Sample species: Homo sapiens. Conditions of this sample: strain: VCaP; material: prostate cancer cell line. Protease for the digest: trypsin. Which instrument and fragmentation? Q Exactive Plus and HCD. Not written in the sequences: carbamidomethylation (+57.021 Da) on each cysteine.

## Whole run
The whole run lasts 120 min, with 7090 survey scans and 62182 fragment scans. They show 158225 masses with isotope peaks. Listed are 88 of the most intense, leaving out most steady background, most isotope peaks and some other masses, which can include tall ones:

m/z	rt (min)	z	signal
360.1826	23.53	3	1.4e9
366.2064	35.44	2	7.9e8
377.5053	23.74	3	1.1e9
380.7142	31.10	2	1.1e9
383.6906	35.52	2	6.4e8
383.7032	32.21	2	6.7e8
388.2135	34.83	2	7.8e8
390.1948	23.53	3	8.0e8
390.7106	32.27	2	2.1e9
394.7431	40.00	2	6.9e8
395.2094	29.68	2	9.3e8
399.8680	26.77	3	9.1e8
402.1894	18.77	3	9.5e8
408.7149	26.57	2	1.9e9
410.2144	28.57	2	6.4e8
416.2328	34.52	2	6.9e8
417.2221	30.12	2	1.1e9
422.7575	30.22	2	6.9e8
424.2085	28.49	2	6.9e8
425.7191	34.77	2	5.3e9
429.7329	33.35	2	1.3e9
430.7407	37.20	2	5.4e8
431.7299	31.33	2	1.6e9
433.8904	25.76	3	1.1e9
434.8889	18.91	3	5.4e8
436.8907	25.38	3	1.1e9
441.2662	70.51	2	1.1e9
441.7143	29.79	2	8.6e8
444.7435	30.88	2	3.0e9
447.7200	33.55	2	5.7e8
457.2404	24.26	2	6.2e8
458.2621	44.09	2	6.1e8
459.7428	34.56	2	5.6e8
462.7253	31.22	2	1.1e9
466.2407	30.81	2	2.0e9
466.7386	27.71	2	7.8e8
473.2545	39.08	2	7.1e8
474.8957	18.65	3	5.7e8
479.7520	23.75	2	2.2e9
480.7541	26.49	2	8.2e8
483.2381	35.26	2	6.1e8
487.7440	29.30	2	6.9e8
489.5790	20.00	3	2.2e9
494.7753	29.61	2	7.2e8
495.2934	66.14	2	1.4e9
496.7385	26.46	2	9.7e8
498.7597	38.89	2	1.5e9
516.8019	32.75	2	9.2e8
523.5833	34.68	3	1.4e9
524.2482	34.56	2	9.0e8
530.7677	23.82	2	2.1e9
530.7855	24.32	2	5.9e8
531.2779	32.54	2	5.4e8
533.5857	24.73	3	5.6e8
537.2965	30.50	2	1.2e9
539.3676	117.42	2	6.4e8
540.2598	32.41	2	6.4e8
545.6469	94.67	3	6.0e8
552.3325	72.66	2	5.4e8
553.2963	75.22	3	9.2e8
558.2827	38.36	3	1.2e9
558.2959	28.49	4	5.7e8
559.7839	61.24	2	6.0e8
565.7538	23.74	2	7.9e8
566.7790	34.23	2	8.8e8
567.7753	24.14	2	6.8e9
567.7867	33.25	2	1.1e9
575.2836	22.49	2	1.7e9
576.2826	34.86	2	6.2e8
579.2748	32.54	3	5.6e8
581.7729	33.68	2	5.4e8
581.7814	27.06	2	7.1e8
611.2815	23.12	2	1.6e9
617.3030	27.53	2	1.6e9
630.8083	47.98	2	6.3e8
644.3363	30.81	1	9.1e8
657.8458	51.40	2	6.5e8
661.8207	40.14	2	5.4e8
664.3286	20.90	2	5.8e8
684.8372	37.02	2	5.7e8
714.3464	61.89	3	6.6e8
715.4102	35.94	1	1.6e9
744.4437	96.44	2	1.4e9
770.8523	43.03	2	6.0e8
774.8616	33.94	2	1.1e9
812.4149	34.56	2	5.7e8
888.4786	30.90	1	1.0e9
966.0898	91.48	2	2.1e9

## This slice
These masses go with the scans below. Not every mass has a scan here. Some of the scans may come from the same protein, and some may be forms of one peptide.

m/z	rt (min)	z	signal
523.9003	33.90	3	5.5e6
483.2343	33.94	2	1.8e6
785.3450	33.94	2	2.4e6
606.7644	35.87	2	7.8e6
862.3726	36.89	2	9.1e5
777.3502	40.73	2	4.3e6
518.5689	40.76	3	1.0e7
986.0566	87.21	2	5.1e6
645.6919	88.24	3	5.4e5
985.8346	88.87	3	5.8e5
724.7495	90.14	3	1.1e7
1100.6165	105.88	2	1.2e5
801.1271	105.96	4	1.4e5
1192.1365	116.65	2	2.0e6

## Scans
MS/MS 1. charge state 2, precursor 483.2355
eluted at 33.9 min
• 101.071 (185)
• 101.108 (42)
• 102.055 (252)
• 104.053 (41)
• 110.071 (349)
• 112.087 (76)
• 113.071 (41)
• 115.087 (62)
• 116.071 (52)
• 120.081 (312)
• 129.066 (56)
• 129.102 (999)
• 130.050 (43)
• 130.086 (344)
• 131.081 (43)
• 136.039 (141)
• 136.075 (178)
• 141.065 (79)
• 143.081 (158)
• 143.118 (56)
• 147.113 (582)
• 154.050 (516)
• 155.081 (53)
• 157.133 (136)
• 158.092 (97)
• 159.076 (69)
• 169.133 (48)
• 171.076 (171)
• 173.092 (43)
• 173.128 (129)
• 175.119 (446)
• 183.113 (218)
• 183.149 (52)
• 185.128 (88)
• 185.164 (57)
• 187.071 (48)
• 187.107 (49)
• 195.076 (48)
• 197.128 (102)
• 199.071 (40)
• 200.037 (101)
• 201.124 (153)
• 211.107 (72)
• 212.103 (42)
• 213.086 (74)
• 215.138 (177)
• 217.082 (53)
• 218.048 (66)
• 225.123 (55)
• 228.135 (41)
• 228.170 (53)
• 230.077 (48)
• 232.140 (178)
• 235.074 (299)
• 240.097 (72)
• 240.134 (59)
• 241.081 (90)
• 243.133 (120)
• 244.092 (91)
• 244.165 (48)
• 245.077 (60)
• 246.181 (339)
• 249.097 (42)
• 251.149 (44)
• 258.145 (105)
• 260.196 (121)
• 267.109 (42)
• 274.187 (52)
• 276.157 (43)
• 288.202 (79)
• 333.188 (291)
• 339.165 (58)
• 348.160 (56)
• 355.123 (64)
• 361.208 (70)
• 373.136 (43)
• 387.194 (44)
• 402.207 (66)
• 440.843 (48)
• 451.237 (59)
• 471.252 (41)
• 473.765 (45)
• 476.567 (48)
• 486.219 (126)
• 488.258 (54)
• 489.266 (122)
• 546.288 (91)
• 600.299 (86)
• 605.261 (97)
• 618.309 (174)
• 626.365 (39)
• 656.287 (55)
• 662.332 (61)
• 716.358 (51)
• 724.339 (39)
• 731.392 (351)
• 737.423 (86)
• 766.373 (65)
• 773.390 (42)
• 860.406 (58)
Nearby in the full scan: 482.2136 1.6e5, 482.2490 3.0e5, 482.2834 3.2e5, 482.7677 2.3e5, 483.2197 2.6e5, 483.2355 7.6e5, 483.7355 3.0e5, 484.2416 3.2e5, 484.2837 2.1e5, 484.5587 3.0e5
Possible identities:
  SM[Oxidation]IEQDVK	98%
Protein: TBC1 domain family member 5 (TBC1D5, Q92609)
Peak labels: 147.113 y1 | 246.181 y2 | 361.208 y3 | 489.266 y4 | 618.309 y5 | 731.392 y6 | 235.074 b2 | 348.160 b3 | 605.261 b5 | 129.102 y1-H2O | 130.086 y1-NH3 | 228.170 y2-H2O | 471.252 y4-H2O | 600.299 y5-H2O | 171.076 b2-CH4SO | 656.287 b6-CH4SO | 451.237 prec-CH4SO(2+) | 355.123 internal EQD-H2O | 373.136 internal EQD | 486.219 internal IEQD | 101.071 imm Q | 101.108 imm K | 102.055 imm E | 104.053 imm M

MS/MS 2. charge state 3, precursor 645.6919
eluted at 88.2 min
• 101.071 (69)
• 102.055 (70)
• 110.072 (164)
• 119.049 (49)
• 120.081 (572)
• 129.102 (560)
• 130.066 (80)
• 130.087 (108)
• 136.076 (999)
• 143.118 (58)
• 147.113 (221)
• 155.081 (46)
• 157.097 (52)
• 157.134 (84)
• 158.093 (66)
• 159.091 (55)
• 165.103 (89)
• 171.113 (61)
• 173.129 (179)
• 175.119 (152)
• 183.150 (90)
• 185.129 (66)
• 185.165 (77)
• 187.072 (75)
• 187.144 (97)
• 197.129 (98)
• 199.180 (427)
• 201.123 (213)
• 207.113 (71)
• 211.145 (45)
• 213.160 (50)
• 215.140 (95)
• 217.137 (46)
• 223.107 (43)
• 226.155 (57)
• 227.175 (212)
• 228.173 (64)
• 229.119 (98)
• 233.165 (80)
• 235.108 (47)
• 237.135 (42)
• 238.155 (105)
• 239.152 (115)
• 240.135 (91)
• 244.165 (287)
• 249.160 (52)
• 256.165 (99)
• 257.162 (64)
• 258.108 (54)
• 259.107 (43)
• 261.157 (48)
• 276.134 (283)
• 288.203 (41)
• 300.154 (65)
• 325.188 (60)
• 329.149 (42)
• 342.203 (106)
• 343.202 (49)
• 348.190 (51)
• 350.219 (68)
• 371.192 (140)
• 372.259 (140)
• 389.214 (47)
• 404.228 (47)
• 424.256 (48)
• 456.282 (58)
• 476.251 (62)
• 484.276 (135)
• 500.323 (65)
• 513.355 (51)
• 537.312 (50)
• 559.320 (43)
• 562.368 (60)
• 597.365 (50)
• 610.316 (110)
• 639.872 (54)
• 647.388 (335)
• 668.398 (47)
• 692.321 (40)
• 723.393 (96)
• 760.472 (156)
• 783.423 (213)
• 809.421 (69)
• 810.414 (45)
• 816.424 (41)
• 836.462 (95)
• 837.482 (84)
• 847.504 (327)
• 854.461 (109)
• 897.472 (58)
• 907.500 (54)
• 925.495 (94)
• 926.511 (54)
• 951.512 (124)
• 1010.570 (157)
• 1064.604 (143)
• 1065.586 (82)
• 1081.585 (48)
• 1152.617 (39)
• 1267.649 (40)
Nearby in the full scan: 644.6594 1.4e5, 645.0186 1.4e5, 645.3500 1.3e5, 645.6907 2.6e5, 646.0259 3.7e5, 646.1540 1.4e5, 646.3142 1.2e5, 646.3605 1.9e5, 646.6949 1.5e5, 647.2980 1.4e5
Possible identities:
  [Formyl]-KVDIIADAAYSIFQKPK	80%
Protein: Hydroxysteroid dehydrogenase-like protein 2 (HSDL2, Q6YN16), if the peptide is right
Peak labels: 147.113 y1 | 244.165 y2 | 372.259 y3 | 500.323 y4 | 647.388 y5 | 760.472 y6 | 847.504 y7 | 424.256 y7(2+) | 1010.570 y8 | 157.097 b1 | 256.165 b2 | 371.192 b3 | 484.276 b4 | 597.365 b5 | 668.398 b6 | 783.423 b7 | 854.461 b8 | 925.495 b9 | 130.087 y1-NH3 | 226.155 y2-H2O | 238.155 b2-H2O | 129.102 a1 | 228.173 a2 | 343.202 a3 | 456.282 a4 | 157.134 internal IA-CO | 173.129 internal SI-CO | 185.129 internal IA | 187.072 internal AD | 199.180 internal II-CO | 201.123 internal SI | 207.113 internal AY-CO | 227.175 internal II | 229.119 internal DI | 233.165 internal IF-CO | 235.108 internal AY | 257.162 internal QK | 258.108 internal ADA | 261.157 internal IF | 276.134 internal FQ | 300.154 internal IAD | 342.203 internal DII | 348.190 internal SIF | 404.228 internal FQK | 476.251 internal SIFQ | 101.071 imm Q | 120.081 imm F | 136.076 imm Y

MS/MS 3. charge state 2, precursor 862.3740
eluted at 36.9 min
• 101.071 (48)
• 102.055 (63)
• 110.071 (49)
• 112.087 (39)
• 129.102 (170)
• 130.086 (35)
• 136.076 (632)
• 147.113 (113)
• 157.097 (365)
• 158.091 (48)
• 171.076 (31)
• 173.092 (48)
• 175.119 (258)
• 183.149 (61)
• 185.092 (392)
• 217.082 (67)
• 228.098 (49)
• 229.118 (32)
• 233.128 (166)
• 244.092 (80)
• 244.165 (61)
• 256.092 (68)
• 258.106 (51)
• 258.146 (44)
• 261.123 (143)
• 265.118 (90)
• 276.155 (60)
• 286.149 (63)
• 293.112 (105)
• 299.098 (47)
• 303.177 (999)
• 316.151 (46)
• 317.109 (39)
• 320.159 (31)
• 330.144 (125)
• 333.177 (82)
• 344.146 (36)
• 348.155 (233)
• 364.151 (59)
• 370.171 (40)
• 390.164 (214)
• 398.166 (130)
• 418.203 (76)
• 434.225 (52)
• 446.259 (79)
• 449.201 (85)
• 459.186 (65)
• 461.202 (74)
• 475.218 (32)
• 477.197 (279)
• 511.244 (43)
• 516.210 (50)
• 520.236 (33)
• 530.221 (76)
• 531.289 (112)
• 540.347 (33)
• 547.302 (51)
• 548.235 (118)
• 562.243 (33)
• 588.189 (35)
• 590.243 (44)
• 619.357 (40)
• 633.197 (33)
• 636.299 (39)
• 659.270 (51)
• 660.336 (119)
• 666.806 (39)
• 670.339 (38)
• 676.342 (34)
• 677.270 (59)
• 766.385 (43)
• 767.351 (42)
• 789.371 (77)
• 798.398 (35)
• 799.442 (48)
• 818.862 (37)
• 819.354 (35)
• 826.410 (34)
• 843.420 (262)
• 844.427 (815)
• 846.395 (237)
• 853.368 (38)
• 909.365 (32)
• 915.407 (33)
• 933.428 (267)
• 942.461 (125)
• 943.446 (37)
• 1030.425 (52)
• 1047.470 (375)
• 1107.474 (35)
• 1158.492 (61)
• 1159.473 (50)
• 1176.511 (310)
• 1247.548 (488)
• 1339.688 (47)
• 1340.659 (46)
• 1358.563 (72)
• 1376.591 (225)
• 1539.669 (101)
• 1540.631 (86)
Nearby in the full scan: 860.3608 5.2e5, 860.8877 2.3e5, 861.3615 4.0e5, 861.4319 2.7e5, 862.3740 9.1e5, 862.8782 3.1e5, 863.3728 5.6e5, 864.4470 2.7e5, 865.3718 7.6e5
Possible identities:
  SPYEAENSGEELDQR	99%
Protein: Myoneurin (MYNN, Q9NPC7)
Peak labels: 175.119 y1 | 303.177 y2 | 418.203 y3 | 531.289 y4 | 660.336 y5 | 789.371 y6 | 846.395 y7 | 933.428 y8 | 1047.470 y9 | 1176.511 y10 | 1247.548 y11 | 1376.591 y12 | 818.862 y14(2+) | 185.092 b2 | 348.155 b3 | 477.197 b4 | 548.235 b5 | 677.270 b6 | 158.091 y1-NH3 | 286.149 y2-NH3 | 915.407 y8-H2O | 1158.492 y10-H2O | 330.144 b3-H2O | 459.186 b4-H2O | 530.221 b5-H2O | 659.270 b6-H2O | 157.097 a2 | 320.159 a3 | 449.201 a4 | 520.236 a5 | 853.368 prec-H2O(2+) | 229.118 internal LD | 233.128 internal PY-CO | 244.092 internal EN | 261.123 internal PY | 265.118 internal YE-CO | 293.112 internal YE | 364.151 internal YEA | 390.164 internal PYE | 461.202 internal PYEA | 590.243 internal PYEAE | 101.071 imm Q | 102.055 imm E | 112.087 imm R-NH3 | 136.076 imm Y

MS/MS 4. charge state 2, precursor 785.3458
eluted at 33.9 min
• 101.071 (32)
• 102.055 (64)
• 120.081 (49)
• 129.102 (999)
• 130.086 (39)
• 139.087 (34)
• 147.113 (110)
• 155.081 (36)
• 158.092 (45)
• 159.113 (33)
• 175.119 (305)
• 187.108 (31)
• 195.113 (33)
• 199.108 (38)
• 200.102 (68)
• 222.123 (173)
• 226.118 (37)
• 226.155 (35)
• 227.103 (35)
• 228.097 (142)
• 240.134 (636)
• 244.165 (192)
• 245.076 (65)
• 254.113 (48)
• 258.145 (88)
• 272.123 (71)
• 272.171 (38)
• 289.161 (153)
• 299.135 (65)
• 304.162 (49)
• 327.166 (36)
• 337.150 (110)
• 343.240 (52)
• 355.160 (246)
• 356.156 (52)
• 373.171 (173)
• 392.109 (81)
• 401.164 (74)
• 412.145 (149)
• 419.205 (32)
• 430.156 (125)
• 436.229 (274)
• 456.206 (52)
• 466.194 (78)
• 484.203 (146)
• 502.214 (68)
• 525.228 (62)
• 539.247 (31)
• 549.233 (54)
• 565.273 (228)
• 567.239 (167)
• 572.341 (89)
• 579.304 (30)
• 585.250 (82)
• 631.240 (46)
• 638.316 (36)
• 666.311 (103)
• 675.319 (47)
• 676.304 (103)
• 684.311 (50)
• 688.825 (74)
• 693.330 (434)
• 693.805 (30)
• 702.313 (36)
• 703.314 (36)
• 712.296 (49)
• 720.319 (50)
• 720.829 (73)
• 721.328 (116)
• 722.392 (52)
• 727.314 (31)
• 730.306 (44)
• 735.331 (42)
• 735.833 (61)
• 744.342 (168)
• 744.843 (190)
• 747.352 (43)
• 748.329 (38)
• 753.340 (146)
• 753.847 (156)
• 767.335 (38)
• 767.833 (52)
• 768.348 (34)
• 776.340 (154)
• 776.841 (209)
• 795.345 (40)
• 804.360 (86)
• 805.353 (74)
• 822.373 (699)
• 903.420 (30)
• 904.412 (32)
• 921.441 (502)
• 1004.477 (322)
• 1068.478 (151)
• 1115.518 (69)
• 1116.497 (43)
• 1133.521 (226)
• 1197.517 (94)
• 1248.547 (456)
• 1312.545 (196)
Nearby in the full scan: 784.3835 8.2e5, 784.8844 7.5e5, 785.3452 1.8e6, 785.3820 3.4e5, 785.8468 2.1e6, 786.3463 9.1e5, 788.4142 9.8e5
Possible identities:
  EKDEM[Oxidation]VEQEFNR	99%
Protein: Lysine-specific histone demethylase 1A (KDM1A, O60341)
Peak labels: 175.119 y1 | 289.161 y2 | 436.229 y3 | 565.273 y4 | 693.330 y5 | 822.373 y6 | 921.441 y7 | 1068.478 y8 | 1197.517 y9 | 1312.545 y10 | 720.829 y11(2+) | 258.145 b2 | 373.171 b3 | 502.214 b4 | 158.092 y1-NH3 | 419.205 y3-NH3 | 675.319 y5-H2O | 676.304 y5-NH3 | 804.360 y6-H2O | 805.353 y6-NH3 | 904.412 y7-NH3 | 1004.477 y8-CH4SO | 1133.521 y9-CH4SO | 1248.547 y10-CH4SO | 688.825 y11-CH4SO(2+) | 240.134 b2-H2O | 355.160 b3-H2O | 484.203 b4-H2O | 585.250 b5-CH4SO | 631.240 b5-H2O | 730.306 b6-H2O | 102.055 a1 | 776.340 prec-H2O(2+) | 245.076 internal DE | 392.109 internal DEM[Oxidation] | 101.071 imm Q | 120.081 imm F | 721.328 y11(2+) isotope | 776.841 prec-H2O(2+) isotope

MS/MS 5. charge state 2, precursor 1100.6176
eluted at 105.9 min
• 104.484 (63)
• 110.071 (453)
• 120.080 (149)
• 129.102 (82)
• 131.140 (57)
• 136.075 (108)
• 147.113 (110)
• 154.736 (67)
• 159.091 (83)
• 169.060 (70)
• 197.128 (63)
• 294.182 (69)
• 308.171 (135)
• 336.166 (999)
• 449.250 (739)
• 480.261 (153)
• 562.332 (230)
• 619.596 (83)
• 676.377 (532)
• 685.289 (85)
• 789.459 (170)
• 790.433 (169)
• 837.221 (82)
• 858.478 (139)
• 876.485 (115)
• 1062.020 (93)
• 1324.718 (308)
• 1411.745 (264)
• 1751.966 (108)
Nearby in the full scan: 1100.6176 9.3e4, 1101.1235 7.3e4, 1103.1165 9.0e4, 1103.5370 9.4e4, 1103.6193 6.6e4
Possible identities:
  [Formyl]-VAHILNISPPLNLNPVWFK	85%
Protein: Hydroxysteroid dehydrogenase-like protein 2 (HSDL2, Q6YN16)
Peak labels: 147.113 y1 | 294.182 y2 | 480.261 y3 | 790.433 y6 | 1324.718 y11 | 1751.966 y15 | 336.166 b3 | 449.250 b4 | 562.332 b5 | 676.377 b6 | 789.459 b7 | 876.485 b8 | 129.102 y1-H2O | 858.478 b8-H2O | 308.171 a3 | 197.128 internal PV | 110.071 imm H | 120.080 imm F | 159.091 imm W

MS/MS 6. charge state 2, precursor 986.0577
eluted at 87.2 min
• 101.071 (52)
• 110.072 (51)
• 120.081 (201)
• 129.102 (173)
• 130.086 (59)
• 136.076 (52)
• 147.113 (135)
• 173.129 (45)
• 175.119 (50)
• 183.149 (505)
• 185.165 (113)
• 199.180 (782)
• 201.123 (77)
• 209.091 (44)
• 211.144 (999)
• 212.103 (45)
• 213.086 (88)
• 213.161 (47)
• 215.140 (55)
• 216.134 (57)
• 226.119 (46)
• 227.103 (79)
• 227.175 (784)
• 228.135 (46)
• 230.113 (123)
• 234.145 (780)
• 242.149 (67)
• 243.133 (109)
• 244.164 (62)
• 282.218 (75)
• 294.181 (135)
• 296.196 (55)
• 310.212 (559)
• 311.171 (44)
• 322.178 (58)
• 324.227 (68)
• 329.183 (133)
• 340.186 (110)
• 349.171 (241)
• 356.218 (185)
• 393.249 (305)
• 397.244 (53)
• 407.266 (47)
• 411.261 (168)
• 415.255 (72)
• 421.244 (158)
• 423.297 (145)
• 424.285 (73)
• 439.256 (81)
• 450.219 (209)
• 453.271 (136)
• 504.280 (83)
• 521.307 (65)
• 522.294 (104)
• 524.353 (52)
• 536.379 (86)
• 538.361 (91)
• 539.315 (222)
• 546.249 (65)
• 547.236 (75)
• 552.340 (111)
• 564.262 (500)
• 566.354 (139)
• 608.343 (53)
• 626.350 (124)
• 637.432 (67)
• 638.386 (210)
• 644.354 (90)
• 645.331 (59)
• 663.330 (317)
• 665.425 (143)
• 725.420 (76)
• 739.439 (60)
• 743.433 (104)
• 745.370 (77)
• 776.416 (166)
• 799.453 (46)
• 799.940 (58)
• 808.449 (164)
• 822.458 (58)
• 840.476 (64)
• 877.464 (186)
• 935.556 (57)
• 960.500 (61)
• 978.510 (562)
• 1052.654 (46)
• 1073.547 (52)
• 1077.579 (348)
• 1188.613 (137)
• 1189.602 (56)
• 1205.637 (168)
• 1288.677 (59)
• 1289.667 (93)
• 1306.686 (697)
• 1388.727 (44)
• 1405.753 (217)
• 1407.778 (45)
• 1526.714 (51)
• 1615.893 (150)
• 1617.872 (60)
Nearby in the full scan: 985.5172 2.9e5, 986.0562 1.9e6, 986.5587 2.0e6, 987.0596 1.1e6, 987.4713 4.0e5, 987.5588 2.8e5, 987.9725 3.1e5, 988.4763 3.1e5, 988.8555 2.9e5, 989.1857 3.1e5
Possible identities:
  LLEPLVTQVTTLVNTN[Deamidated]SK	99%
Protein: Catenin alpha-1 (CTNNA1, P35221)
Peak labels: 147.113 y1 | 234.145 y2 | 349.171 y3 | 450.219 y4 | 564.262 y5 | 663.330 y6 | 776.416 y7 | 877.464 y8 | 978.510 y9 | 1077.579 y10 | 1205.637 y11 | 1306.686 y12 | 1405.753 y13 | 1615.893 y15 | 808.449 y15(2+) | 227.175 b2 | 356.218 b3 | 453.271 b4 | 566.354 b5 | 665.425 b6 | 129.102 y1-H2O | 130.086 y1-NH3 | 216.134 y2-H2O | 546.249 y5-H2O | 547.236 y5-NH3 | 960.500 y9-H2O | 1188.613 y11-NH3 | 1288.677 y12-H2O | 1289.667 y12-NH3 | 1388.727 y13-NH3 | 799.940 y15-NH3(2+) | 199.180 a2 | 538.361 a5 | 637.432 a6 | 173.129 internal VT-CO | 183.149 internal PL-CO | 185.165 internal LV-CO | 201.123 internal VT | 209.091 internal EP-H2O | 211.144 internal PL | 212.103 internal TQ-H2O | 213.161 internal LV | 215.140 internal TL | 227.103 internal EP | 228.135 internal QV | 230.113 internal TQ | 243.133 internal LE | 310.212 internal PLV | 311.171 internal VTQ-H2O | 322.178 internal LEP-H2O | 329.183 internal VTQ | 340.186 internal LEP | 411.261 internal PLVT | 415.255 internal VTTL | 439.256 internal EPLV | 539.315 internal PLVTQ | 638.386 internal PLVTQV | 101.071 imm Q

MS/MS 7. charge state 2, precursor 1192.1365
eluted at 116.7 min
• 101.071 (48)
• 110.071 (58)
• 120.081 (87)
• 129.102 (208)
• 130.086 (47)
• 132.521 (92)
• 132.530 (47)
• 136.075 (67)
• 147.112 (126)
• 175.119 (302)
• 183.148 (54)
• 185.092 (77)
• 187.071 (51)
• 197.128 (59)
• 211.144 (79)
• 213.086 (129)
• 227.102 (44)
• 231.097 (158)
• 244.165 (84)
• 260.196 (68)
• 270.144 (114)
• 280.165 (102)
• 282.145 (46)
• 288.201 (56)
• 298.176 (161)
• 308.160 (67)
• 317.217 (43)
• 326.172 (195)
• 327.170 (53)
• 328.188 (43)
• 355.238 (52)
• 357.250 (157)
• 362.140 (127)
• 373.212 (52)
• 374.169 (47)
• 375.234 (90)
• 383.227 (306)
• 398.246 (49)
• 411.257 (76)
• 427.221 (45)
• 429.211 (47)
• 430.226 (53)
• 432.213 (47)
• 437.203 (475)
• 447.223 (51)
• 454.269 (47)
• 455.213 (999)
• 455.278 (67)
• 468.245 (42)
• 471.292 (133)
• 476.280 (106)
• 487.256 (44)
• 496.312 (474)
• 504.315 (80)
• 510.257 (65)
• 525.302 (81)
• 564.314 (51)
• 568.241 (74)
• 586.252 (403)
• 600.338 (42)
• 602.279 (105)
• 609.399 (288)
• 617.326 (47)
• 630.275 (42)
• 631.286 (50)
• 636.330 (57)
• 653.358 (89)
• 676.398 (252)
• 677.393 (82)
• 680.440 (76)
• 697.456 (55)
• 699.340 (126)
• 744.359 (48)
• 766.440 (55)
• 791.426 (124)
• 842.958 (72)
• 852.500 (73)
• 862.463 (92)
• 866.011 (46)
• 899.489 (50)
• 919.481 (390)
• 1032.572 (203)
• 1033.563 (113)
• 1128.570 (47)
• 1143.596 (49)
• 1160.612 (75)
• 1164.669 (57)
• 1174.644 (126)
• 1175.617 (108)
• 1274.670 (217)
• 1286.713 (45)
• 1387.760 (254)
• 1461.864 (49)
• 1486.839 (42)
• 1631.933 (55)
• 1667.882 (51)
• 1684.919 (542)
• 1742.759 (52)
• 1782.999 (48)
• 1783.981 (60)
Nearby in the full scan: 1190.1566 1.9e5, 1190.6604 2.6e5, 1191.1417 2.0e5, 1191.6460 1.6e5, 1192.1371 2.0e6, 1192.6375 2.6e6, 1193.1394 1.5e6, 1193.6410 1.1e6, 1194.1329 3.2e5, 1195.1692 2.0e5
Possible identities:
  [Gln->pyro-Glu]-QLTEMLPSILNQLGADSLTSLR	99%
Protein: Transcription factor BTF3 (BTF3, P20290)
Peak labels: 175.119 y1 | 288.201 y2 | 375.234 y3 | 476.280 y4 | 676.398 y6 | 791.426 y7 | 862.463 y8 | 919.481 y9 | 1032.572 y10 | 1160.612 y11 | 1274.670 y12 | 1387.760 y13 | 1684.919 y16 | 842.958 y16(2+) | 326.172 b3 | 455.213 b4 | 586.252 b5 | 699.340 b6 | 1143.596 y11-NH3 | 1667.882 y16-NH3 | 308.160 b3-H2O | 437.203 b4-H2O | 568.241 b5-H2O | 197.128 a2 | 298.176 a3 | 427.221 a4 | 183.148 internal LP-CO | 185.092 internal PS | 187.071 internal AD | 211.144 internal LP | 213.086 internal TE-H2O | 231.097 internal TE | 362.140 internal TEM | 411.257 internal LPSI | 525.302 internal PSILN | 653.358 internal PSILNQ | 101.071 imm Q

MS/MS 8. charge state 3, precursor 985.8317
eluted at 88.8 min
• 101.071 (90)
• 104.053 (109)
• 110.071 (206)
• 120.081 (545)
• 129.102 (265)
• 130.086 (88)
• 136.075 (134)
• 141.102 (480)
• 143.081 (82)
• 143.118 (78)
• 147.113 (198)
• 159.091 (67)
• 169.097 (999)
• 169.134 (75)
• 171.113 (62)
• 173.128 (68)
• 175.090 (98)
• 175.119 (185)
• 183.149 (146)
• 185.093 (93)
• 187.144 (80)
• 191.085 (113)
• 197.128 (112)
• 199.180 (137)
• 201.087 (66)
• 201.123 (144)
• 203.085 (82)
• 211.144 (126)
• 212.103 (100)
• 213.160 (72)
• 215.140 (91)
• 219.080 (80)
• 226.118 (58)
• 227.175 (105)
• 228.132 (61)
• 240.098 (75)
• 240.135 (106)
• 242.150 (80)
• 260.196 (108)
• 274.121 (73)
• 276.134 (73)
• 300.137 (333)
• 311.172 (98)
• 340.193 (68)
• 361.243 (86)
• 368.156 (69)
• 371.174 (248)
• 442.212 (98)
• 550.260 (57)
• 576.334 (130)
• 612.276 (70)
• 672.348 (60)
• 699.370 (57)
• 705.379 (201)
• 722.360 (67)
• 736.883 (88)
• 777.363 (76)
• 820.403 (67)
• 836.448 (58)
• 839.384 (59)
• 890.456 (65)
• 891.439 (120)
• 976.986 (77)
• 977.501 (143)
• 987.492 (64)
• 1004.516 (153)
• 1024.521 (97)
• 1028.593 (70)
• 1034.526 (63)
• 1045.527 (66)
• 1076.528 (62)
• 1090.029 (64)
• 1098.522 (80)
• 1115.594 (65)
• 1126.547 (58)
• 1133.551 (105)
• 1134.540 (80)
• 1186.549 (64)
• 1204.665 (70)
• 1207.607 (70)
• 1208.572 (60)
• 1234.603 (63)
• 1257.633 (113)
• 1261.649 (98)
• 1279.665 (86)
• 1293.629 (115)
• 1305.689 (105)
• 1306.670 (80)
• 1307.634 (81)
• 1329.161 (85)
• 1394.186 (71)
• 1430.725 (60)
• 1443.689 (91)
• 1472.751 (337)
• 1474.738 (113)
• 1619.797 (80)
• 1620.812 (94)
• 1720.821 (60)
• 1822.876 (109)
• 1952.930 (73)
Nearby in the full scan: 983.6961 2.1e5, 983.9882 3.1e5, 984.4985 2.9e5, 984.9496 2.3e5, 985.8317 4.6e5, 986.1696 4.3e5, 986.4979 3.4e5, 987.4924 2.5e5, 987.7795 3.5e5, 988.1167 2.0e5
Possible identities:
  PAMAATSFILMTTFPNKELADESQTLK	99%
Protein: NSFL1 cofactor p47 (NSFL1C, Q9UNZ2)
Peak labels: 147.113 y1 | 260.196 y2 | 361.243 y3 | 576.334 y5 | 705.379 y6 | 820.403 y7 | 891.439 y8 | 1004.516 y9 | 1133.551 y10 | 1261.649 y11 | 1472.751 y13 | 736.883 y13(2+) | 1619.797 y14 | 1952.930 y17 | 976.986 y17(2+) | 1257.633 y22(2+) | 1394.186 y25(2+) | 169.097 b2 | 300.137 b3 | 371.174 b4 | 442.212 b5 | 777.363 b8 | 890.456 b9 | 129.102 y1-H2O | 130.086 y1-NH3 | 987.492 y9-NH3 | 612.276 b7-H2O | 1024.521 b19-NH3(2+) | 141.102 a2 | 143.081 internal AA | 175.090 internal AM-CO | 187.144 internal TL-CO | 197.128 internal TL-H2O | 199.180 internal IL-CO | 203.085 internal AM | 212.103 internal PN | 215.140 internal TL | 227.175 internal IL | 274.121 internal AMA | 101.071 imm Q | 104.053 imm M | 120.081 imm F | 1620.812 y14 isotope

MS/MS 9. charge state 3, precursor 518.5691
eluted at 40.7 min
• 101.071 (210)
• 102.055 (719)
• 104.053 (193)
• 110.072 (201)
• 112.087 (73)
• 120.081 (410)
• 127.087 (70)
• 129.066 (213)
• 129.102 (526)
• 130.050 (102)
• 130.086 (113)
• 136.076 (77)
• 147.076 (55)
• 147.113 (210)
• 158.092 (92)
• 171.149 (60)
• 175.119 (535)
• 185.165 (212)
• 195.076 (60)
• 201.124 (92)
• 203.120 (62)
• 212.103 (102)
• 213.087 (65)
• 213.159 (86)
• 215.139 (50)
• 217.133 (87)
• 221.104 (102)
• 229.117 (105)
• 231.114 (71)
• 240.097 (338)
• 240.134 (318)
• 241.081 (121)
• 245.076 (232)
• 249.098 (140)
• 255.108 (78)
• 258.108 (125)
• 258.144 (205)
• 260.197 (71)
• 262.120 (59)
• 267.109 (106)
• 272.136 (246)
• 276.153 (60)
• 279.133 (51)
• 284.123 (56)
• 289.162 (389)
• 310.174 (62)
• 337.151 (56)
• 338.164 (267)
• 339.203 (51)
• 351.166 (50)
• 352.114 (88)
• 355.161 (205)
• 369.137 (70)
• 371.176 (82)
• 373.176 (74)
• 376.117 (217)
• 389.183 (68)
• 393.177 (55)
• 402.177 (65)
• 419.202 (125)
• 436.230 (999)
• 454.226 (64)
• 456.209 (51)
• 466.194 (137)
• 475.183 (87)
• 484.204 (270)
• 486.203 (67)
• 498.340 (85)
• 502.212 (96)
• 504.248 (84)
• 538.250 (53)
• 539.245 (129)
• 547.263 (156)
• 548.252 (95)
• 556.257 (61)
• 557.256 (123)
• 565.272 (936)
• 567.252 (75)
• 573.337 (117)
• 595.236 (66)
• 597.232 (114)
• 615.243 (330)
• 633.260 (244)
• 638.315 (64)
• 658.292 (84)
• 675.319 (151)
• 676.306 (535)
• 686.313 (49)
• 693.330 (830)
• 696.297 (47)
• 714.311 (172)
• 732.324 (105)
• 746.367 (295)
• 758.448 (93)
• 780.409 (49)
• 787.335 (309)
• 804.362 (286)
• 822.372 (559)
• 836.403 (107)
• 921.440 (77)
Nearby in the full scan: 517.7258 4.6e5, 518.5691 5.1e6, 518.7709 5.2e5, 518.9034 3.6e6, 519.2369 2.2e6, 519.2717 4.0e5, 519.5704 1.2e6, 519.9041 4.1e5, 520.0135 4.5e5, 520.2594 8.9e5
Against scan 4, the neutral mass is about 15.99 Da lighter. The peaks in common include that scan's b4, y1, y2, y3, y4, y5, y6 and y7.
Possible identities:
  EKDEMVEQEFNR	99%
Protein: Lysine-specific histone demethylase 1A (KDM1A, O60341)
Peak labels: 175.119 y1 | 289.162 y2 | 436.230 y3 | 565.272 y4 | 693.330 y5 | 822.372 y6 | 921.440 y7 | 258.144 b2 | 373.176 b3 | 502.212 b4 | 633.260 b5 | 732.324 b6 | 158.092 y1-NH3 | 272.136 y2-NH3 | 419.202 y3-NH3 | 547.263 y4-H2O | 675.319 y5-H2O | 676.306 y5-NH3 | 338.164 y5-H2O(2+) | 804.362 y6-H2O | 240.134 b2-H2O | 355.161 b3-H2O | 484.204 b4-H2O | 615.243 b5-H2O | 714.311 b6-H2O | 102.055 a1 | 201.124 internal VE-CO | 203.120 internal MV-CO | 229.117 internal VE | 231.114 internal MV | 240.097 internal EQ-H2O | 245.076 internal DE | 258.108 internal EQ | 262.120 internal FN | 376.117 internal DEM | 475.183 internal DEMV | 101.071 imm Q | 104.053 imm M | 112.087 imm R-NH3 | 120.081 imm F

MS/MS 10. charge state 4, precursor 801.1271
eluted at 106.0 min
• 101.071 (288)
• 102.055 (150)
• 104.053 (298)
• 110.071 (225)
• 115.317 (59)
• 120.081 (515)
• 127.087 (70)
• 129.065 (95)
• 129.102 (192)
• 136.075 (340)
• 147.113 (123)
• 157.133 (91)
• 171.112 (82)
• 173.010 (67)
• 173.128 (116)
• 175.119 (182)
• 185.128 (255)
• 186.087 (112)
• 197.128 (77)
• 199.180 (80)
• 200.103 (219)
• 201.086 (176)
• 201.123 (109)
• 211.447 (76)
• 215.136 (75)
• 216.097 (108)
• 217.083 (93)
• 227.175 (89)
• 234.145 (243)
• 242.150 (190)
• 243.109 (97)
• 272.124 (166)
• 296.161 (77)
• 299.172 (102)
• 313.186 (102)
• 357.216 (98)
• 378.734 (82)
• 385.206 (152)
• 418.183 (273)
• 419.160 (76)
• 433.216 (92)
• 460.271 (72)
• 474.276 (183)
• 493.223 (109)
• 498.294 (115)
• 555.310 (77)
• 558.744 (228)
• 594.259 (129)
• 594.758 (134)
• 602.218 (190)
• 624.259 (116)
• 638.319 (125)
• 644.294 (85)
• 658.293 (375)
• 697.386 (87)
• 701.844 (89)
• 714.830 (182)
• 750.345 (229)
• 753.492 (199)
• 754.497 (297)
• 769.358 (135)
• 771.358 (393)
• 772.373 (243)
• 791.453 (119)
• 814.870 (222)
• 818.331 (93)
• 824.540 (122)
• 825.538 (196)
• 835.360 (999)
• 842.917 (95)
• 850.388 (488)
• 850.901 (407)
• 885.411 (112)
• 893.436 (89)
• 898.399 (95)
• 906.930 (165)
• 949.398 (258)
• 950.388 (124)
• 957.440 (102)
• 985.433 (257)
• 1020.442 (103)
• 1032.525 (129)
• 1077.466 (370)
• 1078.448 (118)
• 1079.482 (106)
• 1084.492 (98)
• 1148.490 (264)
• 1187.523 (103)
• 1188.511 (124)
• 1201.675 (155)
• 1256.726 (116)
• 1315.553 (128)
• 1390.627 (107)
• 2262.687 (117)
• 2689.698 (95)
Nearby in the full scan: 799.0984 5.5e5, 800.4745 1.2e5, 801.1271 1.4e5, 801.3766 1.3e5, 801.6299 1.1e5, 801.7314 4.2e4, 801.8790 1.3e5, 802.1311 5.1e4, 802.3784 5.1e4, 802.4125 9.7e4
Possible identities:
  KHSADVMSEMAQIAEALLQAGANPNM[Oxidation]QDSK	99%
Protein: Rabankyrin-5 (ANKFY1, Q9P2R3)
Peak labels: 147.113 y1 | 234.145 y2 | 624.259 y5 | 835.360 y7 | 418.183 y7(2+) | 949.398 y8 | 1020.442 y9 | 1077.466 y10 | 1148.490 y11 | 638.319 b6 | 769.358 b7 | 985.433 b9 | 493.223 b9(2+) | 558.744 b10(2+) | 1187.523 b11 | 594.259 b11(2+) | 1315.553 b12 | 658.293 b12(2+) | 714.830 b13(2+) | 750.345 b14(2+) | 814.870 b15(2+) | 850.388 b16(2+) | 906.930 b17(2+) | 129.102 y1-H2O | 771.358 y7-CH4SO | 818.331 y7-NH3 | 1084.492 y11-CH4SO | 842.917 y16-H2O(2+) | 898.399 b17-NH3(2+) | 957.440 a9 | 200.103 internal AGA | 243.109 internal GAN | 272.124 internal AEA | 313.186 internal AQI | 385.206 internal IAEA | 419.160 internal SEMA | 602.218 internal PNM[Oxidation]QD | 101.071 imm Q | 102.055 imm E | 104.053 imm M | 110.071 imm H | 594.758 b11(2+) isotope

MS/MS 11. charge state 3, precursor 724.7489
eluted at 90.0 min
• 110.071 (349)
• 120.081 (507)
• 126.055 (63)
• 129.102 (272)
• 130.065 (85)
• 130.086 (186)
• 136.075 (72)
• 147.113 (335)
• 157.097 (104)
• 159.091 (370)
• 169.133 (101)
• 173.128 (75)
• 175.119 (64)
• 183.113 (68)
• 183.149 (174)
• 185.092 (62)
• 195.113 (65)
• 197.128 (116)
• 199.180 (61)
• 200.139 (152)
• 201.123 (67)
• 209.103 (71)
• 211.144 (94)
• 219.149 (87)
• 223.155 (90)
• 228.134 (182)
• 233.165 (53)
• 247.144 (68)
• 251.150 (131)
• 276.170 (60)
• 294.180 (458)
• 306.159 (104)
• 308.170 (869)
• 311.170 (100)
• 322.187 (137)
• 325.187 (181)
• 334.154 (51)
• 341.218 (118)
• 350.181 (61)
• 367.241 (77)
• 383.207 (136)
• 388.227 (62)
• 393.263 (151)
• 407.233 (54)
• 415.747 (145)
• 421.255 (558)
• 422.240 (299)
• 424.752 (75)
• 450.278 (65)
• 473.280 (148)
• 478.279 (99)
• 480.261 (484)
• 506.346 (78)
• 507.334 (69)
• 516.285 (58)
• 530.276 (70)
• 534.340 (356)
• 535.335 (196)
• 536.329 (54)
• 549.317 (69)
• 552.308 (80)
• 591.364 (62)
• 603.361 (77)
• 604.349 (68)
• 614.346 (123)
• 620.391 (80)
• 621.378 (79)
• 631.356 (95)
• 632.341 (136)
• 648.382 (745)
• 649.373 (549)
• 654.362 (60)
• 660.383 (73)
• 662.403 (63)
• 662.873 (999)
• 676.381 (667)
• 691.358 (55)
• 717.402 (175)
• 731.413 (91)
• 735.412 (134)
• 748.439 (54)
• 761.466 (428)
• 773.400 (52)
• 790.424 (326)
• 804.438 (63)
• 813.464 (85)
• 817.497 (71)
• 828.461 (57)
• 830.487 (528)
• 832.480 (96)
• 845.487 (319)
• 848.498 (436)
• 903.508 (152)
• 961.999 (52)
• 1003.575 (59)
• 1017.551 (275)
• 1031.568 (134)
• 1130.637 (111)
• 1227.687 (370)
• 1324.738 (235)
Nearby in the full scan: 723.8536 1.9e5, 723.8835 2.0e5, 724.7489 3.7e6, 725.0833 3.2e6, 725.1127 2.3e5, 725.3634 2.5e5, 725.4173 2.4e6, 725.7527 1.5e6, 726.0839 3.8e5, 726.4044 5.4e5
Against scan 5, the neutral mass is about 28.00 Da lighter. The peaks in common include that scan's y1, y2, y3, y6 and y11. Shifted by that mass: that scan's b3 to 308.170, b4 to 421.255, b5 to 534.340, b6 to 648.382, b7 to 761.466.
Possible identities:
  VAHILNISPPLNLNPVWFK	99%
Protein: Hydroxysteroid dehydrogenase-like protein 2 (HSDL2, Q6YN16)
Peak labels: 147.113 y1 | 294.180 y2 | 480.261 y3 | 676.381 y5 | 790.424 y6 | 903.508 y7 | 1017.551 y8 | 1130.637 y9 | 1227.687 y10 | 614.346 y10(2+) | 1324.738 y11 | 662.873 y11(2+) | 308.170 b3 | 421.255 b4 | 534.340 b5 | 648.382 b6 | 761.466 b7 | 848.498 b8 | 424.752 b8(2+) | 473.280 b9(2+) | 129.102 y1-H2O | 130.086 y1-NH3 | 276.170 y2-H2O | 773.400 y6-NH3 | 654.362 y11-NH3(2+) | 631.356 b6-NH3 | 830.487 b8-H2O | 415.747 b8-H2O(2+) | 393.263 a4 | 506.346 a5 | 620.391 a6 | 157.097 internal SP-CO | 169.133 internal PV-CO | 173.128 internal IS-CO | 183.113 internal IS-H2O | 183.149 internal PL-CO | 185.092 internal SP | 195.113 internal PP | 197.128 internal PV | 200.139 internal LN-CO | 201.123 internal IS | 209.103 internal AH | 211.144 internal PL | 223.155 internal HI-CO | 228.134 internal LN | 251.150 internal HI | 306.159 internal WF-CO | 311.170 internal NPV | 322.187 internal AHI | 325.187 internal PLN | 334.154 internal WF | 341.218 internal ILN | 383.207 internal PVW | 422.240 internal PPLN | 478.279 internal HILN | 530.276 internal PVWF | 110.071 imm H | 120.081 imm F | 159.091 imm W

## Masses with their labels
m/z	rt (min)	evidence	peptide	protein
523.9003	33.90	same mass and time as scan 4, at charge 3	EKDEM[Oxidation]VEQEFNR	KDM1A
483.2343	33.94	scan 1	SM[Oxidation]IEQDVK	TBC1D5
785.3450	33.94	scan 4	EKDEM[Oxidation]VEQEFNR	KDM1A
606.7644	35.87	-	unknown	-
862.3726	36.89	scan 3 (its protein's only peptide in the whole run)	SPYEAENSGEELDQR	MYNN (rests on one peptide)
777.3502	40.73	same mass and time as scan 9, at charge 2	EKDEMVEQEFNR	KDM1A
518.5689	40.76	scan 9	EKDEMVEQEFNR	KDM1A
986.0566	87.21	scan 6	LLEPLVTQVTTLVNTN[Deamidated]SK	CTNNA1
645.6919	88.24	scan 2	[Formyl]-KVDIIADAAYSIFQKPK (uncertain)	HSDL2, if the peptide is right
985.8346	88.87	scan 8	PAMAATSFILMTTFPNKELADESQTLK	NSFL1C
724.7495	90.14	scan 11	VAHILNISPPLNLNPVWFK	HSDL2
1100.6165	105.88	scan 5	[Formyl]-VAHILNISPPLNLNPVWFK	HSDL2
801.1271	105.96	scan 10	KHSADVMSEMAQIAEALLQAGANPNM[Oxidation]QDSK	ANKFY1
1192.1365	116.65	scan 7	[Gln->pyro-Glu]-QLTEMLPSILNQLGADSLTSLR	BTF3